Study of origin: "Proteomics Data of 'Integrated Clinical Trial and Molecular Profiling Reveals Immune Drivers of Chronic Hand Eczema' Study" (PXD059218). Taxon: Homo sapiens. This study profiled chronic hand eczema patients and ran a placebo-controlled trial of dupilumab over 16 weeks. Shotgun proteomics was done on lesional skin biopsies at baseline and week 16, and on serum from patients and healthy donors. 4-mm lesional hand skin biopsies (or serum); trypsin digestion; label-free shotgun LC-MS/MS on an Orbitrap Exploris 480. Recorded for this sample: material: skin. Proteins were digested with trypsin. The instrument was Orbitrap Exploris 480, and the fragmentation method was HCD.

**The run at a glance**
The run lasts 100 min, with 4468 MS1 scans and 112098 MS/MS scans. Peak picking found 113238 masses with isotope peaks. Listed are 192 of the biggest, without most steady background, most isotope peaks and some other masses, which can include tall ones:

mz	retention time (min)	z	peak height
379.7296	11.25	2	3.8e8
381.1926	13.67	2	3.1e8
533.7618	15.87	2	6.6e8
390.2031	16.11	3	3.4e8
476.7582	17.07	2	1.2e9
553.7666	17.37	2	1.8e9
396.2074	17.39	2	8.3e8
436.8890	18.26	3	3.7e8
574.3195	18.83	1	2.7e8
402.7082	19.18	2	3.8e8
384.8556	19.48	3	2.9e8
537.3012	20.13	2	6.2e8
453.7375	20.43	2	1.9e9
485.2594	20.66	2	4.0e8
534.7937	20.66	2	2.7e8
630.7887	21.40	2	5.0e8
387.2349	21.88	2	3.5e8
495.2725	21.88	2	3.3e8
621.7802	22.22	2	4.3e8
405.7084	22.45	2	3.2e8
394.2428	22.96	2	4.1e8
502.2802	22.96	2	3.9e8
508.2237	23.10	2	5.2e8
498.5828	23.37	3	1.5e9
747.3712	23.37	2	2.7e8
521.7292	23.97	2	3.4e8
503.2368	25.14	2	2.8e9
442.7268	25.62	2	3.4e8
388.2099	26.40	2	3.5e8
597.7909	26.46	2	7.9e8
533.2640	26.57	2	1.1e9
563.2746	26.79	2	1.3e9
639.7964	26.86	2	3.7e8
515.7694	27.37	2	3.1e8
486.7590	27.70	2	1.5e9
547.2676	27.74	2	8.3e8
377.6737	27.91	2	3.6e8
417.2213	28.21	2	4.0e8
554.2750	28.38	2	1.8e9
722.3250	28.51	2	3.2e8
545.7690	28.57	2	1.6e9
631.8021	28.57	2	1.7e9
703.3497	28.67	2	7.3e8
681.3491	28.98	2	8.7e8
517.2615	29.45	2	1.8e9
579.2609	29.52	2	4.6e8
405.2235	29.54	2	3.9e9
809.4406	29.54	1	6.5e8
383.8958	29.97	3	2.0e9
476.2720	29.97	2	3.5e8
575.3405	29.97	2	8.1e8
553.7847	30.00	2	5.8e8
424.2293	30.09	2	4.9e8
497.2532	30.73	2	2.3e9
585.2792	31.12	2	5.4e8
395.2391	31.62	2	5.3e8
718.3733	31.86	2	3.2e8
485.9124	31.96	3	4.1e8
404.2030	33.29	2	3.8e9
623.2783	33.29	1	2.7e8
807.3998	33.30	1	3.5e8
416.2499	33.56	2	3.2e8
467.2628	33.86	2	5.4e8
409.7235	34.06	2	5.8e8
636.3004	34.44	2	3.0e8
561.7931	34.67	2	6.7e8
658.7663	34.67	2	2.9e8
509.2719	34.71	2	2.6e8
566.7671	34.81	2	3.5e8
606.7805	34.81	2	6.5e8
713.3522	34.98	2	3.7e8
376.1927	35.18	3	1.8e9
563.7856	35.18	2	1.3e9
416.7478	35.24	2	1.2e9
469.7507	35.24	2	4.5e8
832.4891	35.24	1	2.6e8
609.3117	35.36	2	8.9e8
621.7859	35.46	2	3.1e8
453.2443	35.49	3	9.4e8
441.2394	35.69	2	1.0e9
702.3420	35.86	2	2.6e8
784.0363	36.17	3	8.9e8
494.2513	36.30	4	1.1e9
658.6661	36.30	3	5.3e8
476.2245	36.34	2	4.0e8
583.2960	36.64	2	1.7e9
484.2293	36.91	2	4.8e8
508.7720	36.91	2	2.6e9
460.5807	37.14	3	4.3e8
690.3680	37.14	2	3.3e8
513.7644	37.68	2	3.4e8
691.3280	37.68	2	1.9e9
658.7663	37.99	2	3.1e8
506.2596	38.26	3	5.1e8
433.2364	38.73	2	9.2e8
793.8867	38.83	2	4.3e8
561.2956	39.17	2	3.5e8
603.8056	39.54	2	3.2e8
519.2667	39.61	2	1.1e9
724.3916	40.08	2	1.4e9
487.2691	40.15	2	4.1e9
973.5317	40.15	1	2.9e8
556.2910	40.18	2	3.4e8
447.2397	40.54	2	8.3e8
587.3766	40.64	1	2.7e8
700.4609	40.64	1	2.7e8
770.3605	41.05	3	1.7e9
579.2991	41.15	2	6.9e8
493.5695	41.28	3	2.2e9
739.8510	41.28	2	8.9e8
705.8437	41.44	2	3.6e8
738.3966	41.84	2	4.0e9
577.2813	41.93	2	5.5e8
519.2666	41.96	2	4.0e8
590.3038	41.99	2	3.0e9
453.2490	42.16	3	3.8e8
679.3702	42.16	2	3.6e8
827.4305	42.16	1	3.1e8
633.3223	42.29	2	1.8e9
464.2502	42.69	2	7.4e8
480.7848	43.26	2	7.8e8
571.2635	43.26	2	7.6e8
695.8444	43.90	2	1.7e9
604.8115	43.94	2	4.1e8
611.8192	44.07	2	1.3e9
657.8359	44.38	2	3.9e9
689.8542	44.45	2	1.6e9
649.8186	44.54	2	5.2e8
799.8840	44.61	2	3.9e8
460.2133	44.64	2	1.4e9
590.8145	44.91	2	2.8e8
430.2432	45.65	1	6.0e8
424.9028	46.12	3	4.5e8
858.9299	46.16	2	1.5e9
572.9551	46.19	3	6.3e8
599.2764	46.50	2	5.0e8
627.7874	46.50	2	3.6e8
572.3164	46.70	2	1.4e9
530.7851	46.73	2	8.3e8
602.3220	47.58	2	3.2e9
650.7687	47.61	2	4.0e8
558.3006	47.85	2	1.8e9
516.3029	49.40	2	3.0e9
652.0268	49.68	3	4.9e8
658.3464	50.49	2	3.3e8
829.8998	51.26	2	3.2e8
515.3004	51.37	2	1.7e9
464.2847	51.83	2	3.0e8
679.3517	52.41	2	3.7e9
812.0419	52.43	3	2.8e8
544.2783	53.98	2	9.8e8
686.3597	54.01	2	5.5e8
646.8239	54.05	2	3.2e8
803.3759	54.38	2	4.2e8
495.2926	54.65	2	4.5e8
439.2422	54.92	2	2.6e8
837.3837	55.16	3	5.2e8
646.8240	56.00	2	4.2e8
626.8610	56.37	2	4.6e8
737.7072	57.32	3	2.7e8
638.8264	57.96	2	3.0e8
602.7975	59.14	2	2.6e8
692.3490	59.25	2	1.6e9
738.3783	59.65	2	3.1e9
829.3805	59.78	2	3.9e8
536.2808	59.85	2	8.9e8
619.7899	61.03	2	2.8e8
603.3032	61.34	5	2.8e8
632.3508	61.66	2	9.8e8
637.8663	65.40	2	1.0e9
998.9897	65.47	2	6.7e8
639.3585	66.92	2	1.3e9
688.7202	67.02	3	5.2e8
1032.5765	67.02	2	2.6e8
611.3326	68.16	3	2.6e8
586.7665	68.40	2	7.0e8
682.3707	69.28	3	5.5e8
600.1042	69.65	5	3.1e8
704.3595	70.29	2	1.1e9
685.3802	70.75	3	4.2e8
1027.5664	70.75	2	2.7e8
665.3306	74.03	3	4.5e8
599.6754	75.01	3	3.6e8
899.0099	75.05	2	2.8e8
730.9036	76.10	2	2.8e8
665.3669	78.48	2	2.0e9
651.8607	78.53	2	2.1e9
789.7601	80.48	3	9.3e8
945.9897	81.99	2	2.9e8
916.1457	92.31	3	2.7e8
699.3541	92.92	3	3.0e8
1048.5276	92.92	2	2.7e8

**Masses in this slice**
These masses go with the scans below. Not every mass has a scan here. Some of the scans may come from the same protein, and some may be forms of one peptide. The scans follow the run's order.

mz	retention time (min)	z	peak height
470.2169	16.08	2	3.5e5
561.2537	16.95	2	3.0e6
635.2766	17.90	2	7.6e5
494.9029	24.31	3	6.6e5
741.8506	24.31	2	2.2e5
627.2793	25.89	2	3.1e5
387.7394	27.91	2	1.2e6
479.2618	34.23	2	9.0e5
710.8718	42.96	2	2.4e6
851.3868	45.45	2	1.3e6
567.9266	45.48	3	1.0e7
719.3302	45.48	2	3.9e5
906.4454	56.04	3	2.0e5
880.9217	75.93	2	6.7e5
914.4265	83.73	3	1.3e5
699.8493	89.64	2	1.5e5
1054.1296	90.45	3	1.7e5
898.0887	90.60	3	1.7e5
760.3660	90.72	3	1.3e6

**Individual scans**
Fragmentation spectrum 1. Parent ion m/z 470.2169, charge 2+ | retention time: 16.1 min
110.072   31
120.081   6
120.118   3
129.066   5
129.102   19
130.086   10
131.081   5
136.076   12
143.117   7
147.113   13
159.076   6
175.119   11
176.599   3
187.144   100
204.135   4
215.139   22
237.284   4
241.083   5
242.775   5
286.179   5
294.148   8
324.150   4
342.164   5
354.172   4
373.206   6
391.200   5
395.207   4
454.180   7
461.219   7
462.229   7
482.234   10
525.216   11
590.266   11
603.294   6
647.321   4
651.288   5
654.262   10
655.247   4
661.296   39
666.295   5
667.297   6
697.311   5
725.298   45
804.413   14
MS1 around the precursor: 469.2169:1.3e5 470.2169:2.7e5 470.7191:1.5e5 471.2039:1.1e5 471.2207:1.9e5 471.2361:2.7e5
Interpreted peaks:
  147.11 y1
  294.15 y2
  454.18 y3
  525.22 y4
  654.26 y5
  725.30 y6
  215.14 b2
  286.18 b3
  129.10 y1-H2O
  130.09 y1-NH3
  590.27 y5-CH4SO
  661.30 y6-CH4SO
  187.14 a2
  461.22 parent-H2O++
Likeliest peptide: TLAEAC[Carbamidomethyl]M[Oxidation]K
Posterior probability: 0.99

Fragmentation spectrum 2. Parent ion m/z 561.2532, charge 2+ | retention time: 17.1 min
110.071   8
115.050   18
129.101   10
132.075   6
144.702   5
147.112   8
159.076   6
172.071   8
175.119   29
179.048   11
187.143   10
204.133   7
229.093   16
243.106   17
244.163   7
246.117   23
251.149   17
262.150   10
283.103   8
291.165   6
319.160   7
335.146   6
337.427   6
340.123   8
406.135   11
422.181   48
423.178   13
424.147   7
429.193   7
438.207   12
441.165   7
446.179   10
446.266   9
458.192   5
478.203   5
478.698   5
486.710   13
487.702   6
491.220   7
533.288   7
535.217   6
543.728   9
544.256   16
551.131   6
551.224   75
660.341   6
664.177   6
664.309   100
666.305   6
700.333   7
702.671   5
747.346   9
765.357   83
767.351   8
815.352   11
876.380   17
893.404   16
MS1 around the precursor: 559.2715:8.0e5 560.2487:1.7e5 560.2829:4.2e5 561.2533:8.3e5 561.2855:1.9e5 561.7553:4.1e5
Interpreted peaks:
  175.12 y1
  335.15 y2
  422.18 y3
  551.22 y4
  664.31 y5
  765.36 y6
  893.40 y7
  115.05 b2
  229.09 b3
  458.19 b5
  700.33 b7
  747.35 y6-H2O
  876.38 y7-NH3
  438.21 y7-H2O++
  340.12 b4-NH3
  441.17 b5-NH3
  172.07 internal GN
  243.11 internal NQ
Likeliest peptide: GGNQTLESC[Carbamidomethyl]R
Posterior probability: 0.99

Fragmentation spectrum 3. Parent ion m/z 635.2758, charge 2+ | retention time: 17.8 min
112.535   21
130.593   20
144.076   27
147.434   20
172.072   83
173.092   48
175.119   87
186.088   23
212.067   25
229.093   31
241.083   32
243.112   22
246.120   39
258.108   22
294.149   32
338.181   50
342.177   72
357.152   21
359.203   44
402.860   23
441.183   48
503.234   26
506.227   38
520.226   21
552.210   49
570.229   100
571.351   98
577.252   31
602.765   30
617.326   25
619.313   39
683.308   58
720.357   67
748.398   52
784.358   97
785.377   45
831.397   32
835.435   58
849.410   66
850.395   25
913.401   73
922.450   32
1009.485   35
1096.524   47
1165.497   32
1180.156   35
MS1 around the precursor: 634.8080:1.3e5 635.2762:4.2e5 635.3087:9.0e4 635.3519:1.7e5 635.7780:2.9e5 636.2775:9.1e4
Interpreted peaks:
  294.15 y2
  441.18 y3
  570.23 y4
  683.31 y5
  784.36 y6
  913.40 y7
  172.07 b2
  229.09 b3
  357.15 b4
  506.23 y4-CH4SO
  619.31 y5-CH4SO
  720.36 y6-CH4SO
  212.07 b3-NH3
  144.08 a2
Likeliest peptide: NGGQETIEM[Oxidation]M[Oxidation]K
Posterior probability: 0.99

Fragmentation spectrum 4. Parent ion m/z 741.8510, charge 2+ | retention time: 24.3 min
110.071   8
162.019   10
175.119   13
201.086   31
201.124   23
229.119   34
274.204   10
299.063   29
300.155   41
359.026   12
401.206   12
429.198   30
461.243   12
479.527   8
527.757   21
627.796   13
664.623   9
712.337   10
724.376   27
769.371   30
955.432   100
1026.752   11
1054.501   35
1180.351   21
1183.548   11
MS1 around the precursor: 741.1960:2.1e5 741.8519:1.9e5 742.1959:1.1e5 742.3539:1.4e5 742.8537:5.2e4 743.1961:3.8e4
Interpreted peaks:
  175.12 y1
  461.24 y4
  712.34 y7
  769.37 y8
  955.43 y10
  1054.50 y11
  527.76 y11++
  1183.55 y12
  627.80 y13++
  229.12 b2
  300.16 b3
  429.20 b4
  201.12 a2
  401.21 a4
  201.09 internal AE
  110.07 imm. H
Likeliest peptide: DLAEVGEGGGHSQAR
Posterior probability: 0.99

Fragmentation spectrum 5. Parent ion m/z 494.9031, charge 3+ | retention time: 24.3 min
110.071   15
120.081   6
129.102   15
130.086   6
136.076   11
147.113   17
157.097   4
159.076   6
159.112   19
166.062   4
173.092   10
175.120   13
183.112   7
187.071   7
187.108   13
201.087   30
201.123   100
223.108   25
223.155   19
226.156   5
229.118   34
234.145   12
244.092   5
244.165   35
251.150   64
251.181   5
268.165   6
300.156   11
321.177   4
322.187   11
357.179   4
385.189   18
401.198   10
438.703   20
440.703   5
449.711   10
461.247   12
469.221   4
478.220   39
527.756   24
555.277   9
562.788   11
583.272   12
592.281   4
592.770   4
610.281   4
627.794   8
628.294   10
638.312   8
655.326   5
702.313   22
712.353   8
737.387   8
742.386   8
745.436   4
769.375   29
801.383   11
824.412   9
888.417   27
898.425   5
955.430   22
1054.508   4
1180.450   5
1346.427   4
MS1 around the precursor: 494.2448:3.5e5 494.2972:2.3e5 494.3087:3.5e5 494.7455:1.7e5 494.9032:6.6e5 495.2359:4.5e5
Same neutral mass as scan 4, in a different charge state and at about the same time. Recurring here: scan 4's y1, y4, y7, y8, y10, y11, y11++ and y13++.
Interpreted peaks:
  175.12 y1
  461.25 y4
  655.33 y6
  712.35 y7
  769.38 y8
  385.19 y8++
  898.43 y9
  449.71 y9++
  955.43 y10
  478.22 y10++
  1054.51 y11
  527.76 y11++
  592.28 y12++
  627.79 y13++
  229.12 b2
  300.16 b3
  638.31 y6-NH3
  440.70 y9-H2O++
  469.22 y10-H2O++
  583.27 y12-H2O++
  610.28 b13-H2O++
  201.12 a2
  129.10 internal VG-CO
  157.10 internal VG
  159.08 internal GE-CO
  173.09 internal AE-CO
  187.07 internal GE
  201.09 internal AE
  244.09 internal GEG
  357.18 internal AEVG
  110.07 imm. H
  628.29 y13++ isotope
Likeliest peptide: DLAEVGEGGGHSQAR
Posterior probability: 0.99

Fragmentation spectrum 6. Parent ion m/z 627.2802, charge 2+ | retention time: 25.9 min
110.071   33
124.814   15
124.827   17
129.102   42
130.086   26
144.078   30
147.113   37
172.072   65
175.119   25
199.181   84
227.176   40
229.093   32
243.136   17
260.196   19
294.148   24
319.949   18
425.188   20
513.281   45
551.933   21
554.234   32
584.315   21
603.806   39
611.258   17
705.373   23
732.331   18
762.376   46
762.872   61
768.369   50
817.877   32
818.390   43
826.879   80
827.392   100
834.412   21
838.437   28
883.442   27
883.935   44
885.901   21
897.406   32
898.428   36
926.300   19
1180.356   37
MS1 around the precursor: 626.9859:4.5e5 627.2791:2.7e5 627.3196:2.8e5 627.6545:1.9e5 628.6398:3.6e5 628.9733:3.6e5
Relative to scan 3, this peptide measures about 15.99 Da lighter. Shared peaks include scan 3's b2, b3 and y2. Shifted by that mass: that scan's y3 to 425.19, y4 to 554.23, y6 to 768.37, y7 to 897.41.
Interpreted peaks:
  147.11 y1
  294.15 y2
  425.19 y3
  554.23 y4
  768.37 y6
  897.41 y7
  172.07 b2
  229.09 b3
  129.10 y1-H2O
  130.09 y1-NH3
  144.08 a2
Likeliest peptide: NGGQETIEMM[Oxidation]K
Posterior probability: 0.90
Could also be: NGGQETIEM[Oxidation]MK (confidence 0.10)
The fragments leave the site open.

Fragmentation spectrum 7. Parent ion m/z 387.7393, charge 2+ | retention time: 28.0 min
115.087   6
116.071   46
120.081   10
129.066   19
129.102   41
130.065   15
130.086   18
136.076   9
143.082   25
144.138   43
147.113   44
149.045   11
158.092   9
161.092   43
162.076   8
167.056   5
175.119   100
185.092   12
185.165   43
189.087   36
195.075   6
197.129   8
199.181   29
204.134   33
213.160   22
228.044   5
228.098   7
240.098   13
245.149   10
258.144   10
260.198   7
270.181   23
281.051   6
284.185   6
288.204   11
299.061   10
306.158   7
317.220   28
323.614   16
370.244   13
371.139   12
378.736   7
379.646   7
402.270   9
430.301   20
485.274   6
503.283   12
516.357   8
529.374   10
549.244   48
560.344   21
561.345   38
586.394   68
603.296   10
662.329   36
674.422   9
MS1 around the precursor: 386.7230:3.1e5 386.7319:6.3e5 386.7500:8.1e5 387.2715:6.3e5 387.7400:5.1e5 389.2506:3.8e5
Interpreted peaks:
  147.11 y1
  204.13 y2
  317.22 y3
  430.30 y4
  529.37 y5
  586.39 y6
  189.09 b2
  129.10 y1-H2O
  130.09 y1-NH3
  228.10 b3-H2O
  161.09 a2
  378.74 parent-H2O++
  258.14 internal TGV
  270.18 internal GVI
Likeliest peptide: STGVILGK
Posterior probability: 0.99

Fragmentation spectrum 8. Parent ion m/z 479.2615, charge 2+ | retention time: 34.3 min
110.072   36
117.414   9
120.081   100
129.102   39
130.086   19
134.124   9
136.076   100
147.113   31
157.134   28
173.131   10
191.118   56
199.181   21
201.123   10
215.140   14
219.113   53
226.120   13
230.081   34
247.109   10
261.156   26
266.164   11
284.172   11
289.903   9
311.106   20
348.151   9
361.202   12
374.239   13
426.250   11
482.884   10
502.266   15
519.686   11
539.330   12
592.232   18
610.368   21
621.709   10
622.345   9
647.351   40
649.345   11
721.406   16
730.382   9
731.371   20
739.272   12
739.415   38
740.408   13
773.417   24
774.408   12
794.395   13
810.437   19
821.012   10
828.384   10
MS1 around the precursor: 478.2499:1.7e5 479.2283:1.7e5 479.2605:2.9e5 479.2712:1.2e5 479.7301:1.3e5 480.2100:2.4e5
Interpreted peaks:
  147.11 y1
  284.17 y2
  426.25 y4
  539.33 y5
  610.37 y6
  739.42 y7
  810.44 y8
  219.11 b2
  348.15 b3
  129.10 y1-H2O
  130.09 y1-NH3
  266.16 y2-H2O
  721.41 y7-H2O
  361.20 y7-H2O++
  191.12 a2
  110.07 imm. H
  120.08 imm. F
Likeliest peptide: FAEALAAHK
Posterior probability: 0.99

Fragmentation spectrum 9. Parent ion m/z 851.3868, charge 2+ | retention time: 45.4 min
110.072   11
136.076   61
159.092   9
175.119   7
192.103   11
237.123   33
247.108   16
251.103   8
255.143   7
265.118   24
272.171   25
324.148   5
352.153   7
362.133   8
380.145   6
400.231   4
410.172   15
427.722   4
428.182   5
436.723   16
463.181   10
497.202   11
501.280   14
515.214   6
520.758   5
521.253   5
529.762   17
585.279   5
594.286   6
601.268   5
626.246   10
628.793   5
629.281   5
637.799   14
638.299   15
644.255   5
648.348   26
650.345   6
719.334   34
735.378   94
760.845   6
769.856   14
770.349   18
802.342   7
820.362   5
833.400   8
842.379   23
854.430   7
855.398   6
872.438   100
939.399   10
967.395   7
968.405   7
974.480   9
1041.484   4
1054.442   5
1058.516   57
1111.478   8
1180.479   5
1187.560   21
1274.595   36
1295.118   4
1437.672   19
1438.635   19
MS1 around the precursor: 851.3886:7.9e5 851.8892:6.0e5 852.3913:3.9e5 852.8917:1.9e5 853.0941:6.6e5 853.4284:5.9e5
Interpreted peaks:
  175.12 y1
  272.17 y2
  400.23 y3
  501.28 y4
  648.35 y5
  735.38 y6
  872.44 y7
  436.72 y7++
  1058.52 y8
  529.76 y8++
  1187.56 y9
  594.29 y9++
  1274.60 y10
  637.80 y10++
  719.33 y11++
  769.86 y12++
  265.12 b2
  428.18 b3
  515.21 b4
  644.26 b5
  967.40 b7
  255.14 y2-NH3
  854.43 y7-H2O
  427.72 y7-H2O++
  1041.48 y8-NH3
  520.76 y8-H2O++
  521.25 y8-NH3++
  585.28 y9-H2O++
  628.79 y10-H2O++
  629.28 y10-NH3++
  760.85 y12-H2O++
  247.11 b2-H2O
  410.17 b3-H2O
  497.20 b4-H2O
  626.25 b5-H2O
  237.12 a2
  939.40 a7
  842.38 parent-H2O++
  251.10 internal YS
  324.15 internal WH
  352.15 internal TYS
  362.13 internal YSE-H2O
  380.15 internal YSE
  110.07 imm. H
  136.08 imm. Y
  159.09 imm. W
  638.30 y10++ isotope
  968.41 b7 isotope
Likeliest peptide: YTYSEWHSFTQPR
Posterior probability: 0.99

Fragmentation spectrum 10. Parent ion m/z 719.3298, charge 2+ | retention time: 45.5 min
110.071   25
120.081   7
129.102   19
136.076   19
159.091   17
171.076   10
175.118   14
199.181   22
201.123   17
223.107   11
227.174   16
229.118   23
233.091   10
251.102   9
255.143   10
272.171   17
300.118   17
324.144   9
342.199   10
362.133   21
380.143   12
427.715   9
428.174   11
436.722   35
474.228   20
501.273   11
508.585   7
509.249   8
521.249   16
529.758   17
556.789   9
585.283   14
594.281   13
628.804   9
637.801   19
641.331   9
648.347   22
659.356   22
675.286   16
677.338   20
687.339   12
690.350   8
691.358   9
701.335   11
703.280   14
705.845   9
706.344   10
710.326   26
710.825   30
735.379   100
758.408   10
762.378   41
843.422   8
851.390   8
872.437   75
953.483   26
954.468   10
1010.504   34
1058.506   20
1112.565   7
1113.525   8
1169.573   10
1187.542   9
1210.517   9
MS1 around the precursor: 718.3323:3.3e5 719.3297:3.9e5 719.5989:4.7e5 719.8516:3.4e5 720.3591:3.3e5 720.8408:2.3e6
Compared with scan 9, the neutral mass is about 264.11 Da lighter. Recurring here: scan 9's y6, y7, y7++, y8, y8++, y9, y9++ and y10++. Moved by the same mass: that scan's b4 to 251.10 (b2 here), b5 to 380.14 (b3 here), b7 to 703.28 (b5 here).
Interpreted peaks:
  175.12 y1
  272.17 y2
  501.27 y4
  648.35 y5
  735.38 y6
  872.44 y7
  436.72 y7++
  1058.51 y8
  529.76 y8++
  1187.54 y9
  594.28 y9++
  637.80 y10++
  251.10 b2
  380.14 b3
  703.28 b5
  255.14 y2-NH3
  427.72 y7-H2O++
  521.25 y8-NH3++
  585.28 y9-H2O++
  628.80 y10-H2O++
  233.09 b2-H2O
  362.13 b3-H2O
  223.11 a2
  675.29 a5
  710.33 parent-H2O++
  710.83 parent-NH3++
  324.14 internal WH
  110.07 imm. H
  120.08 imm. F
  136.08 imm. Y
  159.09 imm. W
Likeliest peptide: YSEWHSFTQPR
Posterior probability: 0.99

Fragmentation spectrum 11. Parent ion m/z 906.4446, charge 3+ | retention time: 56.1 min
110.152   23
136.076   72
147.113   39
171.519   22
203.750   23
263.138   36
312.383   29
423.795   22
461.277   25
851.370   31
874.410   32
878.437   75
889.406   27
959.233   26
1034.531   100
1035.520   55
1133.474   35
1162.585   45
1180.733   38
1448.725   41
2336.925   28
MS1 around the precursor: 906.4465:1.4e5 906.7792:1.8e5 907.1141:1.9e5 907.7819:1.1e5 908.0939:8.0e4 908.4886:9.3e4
Interpreted peaks:
  147.11 y1
  461.28 y5
  878.44 y9
  1034.53 y11
  1162.59 y12
  1448.73 y16
  263.14 b2
  136.08 imm. Y
Likeliest peptide: VYSANGFTTQTVGASAQGVC[Carbamidomethyl]GTVGSGIK
Posterior probability: 0.90

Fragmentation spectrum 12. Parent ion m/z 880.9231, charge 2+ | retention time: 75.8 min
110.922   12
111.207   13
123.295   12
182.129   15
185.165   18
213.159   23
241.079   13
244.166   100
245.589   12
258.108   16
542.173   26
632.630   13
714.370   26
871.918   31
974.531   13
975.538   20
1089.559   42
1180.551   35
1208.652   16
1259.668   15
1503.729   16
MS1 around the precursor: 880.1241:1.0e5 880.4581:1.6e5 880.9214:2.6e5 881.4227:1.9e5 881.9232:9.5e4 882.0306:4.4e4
Interpreted peaks:
  244.17 y2
  714.37 y6
  974.53 y8
  1089.56 y9
  1259.67 y11
  1503.73 y13
  258.11 b2
  241.08 b2-NH3
  542.17 b5-NH3
  871.92 parent-H2O++
Likeliest peptide: QEEDGLDFLNNLEPK
Posterior probability: 0.90

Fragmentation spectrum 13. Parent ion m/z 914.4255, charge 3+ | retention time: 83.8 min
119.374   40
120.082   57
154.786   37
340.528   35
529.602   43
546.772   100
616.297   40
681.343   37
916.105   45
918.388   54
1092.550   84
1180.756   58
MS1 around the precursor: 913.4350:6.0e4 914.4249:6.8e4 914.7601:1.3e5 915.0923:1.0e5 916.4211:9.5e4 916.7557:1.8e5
Interpreted peaks:
  1092.55 y10
  546.77 y10++
  918.39 b8
  120.08 imm. F
Likeliest peptide: QNQDAFDVIITDSSDPM[Oxidation]GPAESLFK
Posterior probability: 0.60

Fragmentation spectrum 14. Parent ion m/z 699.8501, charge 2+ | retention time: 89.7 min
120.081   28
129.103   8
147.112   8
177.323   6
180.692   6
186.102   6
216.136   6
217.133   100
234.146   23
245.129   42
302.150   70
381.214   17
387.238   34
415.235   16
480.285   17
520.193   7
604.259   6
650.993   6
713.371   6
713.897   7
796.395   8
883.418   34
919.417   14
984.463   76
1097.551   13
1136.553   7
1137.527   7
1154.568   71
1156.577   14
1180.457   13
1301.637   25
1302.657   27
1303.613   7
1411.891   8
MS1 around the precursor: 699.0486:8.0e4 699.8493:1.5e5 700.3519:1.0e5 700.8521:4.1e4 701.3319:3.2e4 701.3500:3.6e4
Interpreted peaks:
  147.11 y1
  234.15 y2
  381.21 y3
  480.29 y4
  883.42 y8
  984.46 y9
  1097.55 y10
  1154.57 y11
  1301.64 y12
  245.13 b2
  302.15 b3
  415.24 b4
  919.42 b9
  129.10 y1-H2O
  216.14 y2-H2O
  1136.55 y11-H2O
  217.13 a2
  387.24 a4
  120.08 imm. F
Likeliest peptide: PFGITSNSDVFSK
Posterior probability: 0.99

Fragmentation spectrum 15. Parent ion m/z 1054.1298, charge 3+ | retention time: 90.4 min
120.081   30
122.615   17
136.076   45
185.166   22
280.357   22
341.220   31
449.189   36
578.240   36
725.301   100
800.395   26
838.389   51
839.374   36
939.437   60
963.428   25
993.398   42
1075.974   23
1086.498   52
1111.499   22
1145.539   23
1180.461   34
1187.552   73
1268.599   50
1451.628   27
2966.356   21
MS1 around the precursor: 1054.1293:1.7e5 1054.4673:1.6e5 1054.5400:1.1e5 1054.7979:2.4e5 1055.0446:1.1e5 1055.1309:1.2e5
Interpreted peaks:
  449.19 y3
  578.24 y4
  725.30 y5
  838.39 y6
  939.44 y7
  1086.50 y8
  1187.55 y9
  993.40 b8
  1451.63 b12
  1075.97 y17-NH3++
  120.08 imm. F
  136.08 imm. Y
Likeliest peptide: IEDENDNYPIFTEETYTFTIFENC[Carbamidomethyl]R
Posterior probability: 0.90

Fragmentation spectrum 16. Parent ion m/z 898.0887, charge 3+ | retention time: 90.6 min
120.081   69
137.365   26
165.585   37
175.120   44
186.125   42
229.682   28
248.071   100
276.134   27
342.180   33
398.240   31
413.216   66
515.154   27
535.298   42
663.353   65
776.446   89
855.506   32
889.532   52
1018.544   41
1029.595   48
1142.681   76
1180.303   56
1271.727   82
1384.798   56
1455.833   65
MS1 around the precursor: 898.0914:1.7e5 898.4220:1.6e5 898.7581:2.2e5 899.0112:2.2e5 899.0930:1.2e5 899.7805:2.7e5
Interpreted peaks:
  175.12 y1
  535.30 y4
  663.35 y5
  776.45 y6
  889.53 y7
  248.07 b2
  120.08 imm. F
Likeliest peptide: SC[Carbamidomethyl]FQPLFQFEDM[Oxidation]QEIIQNFVR
Posterior probability: 0.90
Probably mixed in: NVQALEIELQSQLALK/2 at m/z 899.01, with b3 342.18, b4 413.22, y9 1029.60, y10 1142.68, y11 1271.73

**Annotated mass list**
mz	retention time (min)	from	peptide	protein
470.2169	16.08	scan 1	TLAEAC[Carbamidomethyl]M[Oxidation]K	DSC2
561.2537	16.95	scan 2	GGNQTLESC[Carbamidomethyl]R	DSC3
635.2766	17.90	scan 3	NGGQETIEM[Oxidation]M[Oxidation]K	DSC3
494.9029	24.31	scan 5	DLAEVGEGGGHSQAR	TNKS1BP1
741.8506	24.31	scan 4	DLAEVGEGGGHSQAR	TNKS1BP1
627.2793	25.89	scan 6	NGGQETIEMM[Oxidation]K (site uncertain)	DSC3
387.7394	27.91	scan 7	STGVILGK	DSC3
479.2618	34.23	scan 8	FAEALAAHK	P4HB
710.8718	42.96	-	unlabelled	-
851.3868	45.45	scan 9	YTYSEWHSFTQPR	DSC3 (or a close relative)
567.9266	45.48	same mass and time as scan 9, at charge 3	YTYSEWHSFTQPR	DSC3 (or a close relative)
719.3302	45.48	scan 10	YSEWHSFTQPR	DSC3 (or a close relative)
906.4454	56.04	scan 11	VYSANGFTTQTVGASAQGVC[Carbamidomethyl]GTVGSGIK	DSC2
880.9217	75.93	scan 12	QEEDGLDFLNNLEPK	DSC3
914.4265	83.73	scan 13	QNQDAFDVIITDSSDPM[Oxidation]GPAESLFK (uncertain)	SRM, if the peptide is right
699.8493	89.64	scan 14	PFGITSNSDVFSK	P4HB
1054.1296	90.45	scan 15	IEDENDNYPIFTEETYTFTIFENC[Carbamidomethyl]R	DSC2
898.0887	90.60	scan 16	SC[Carbamidomethyl]FQPLFQFEDM[Oxidation]QEIIQNFVR	NDRG2
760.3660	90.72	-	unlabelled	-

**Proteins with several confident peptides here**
- Scans 1, 11 and 15: 3 peptides of Desmocollin-2 (DSC2, Q02487). These scans cover residues 233-257, 750-777 and 893-900 of its 901 residues.
- Scans 2, 3, 6, 7, 9, 10 and 12: 6 peptides of Desmocollin-3 (DSC3, Q14574). These scans cover residues 683-690, 773-793, 816-828 and 871-885 of its 896 residues. 2 of the peptides could also come from a close relative.
- Scans 8 and 14: 2 peptides of Protein disulfide-isomerase (P4HB, P07237). These scans cover residues 34-42 and 183-195 of its 508 residues.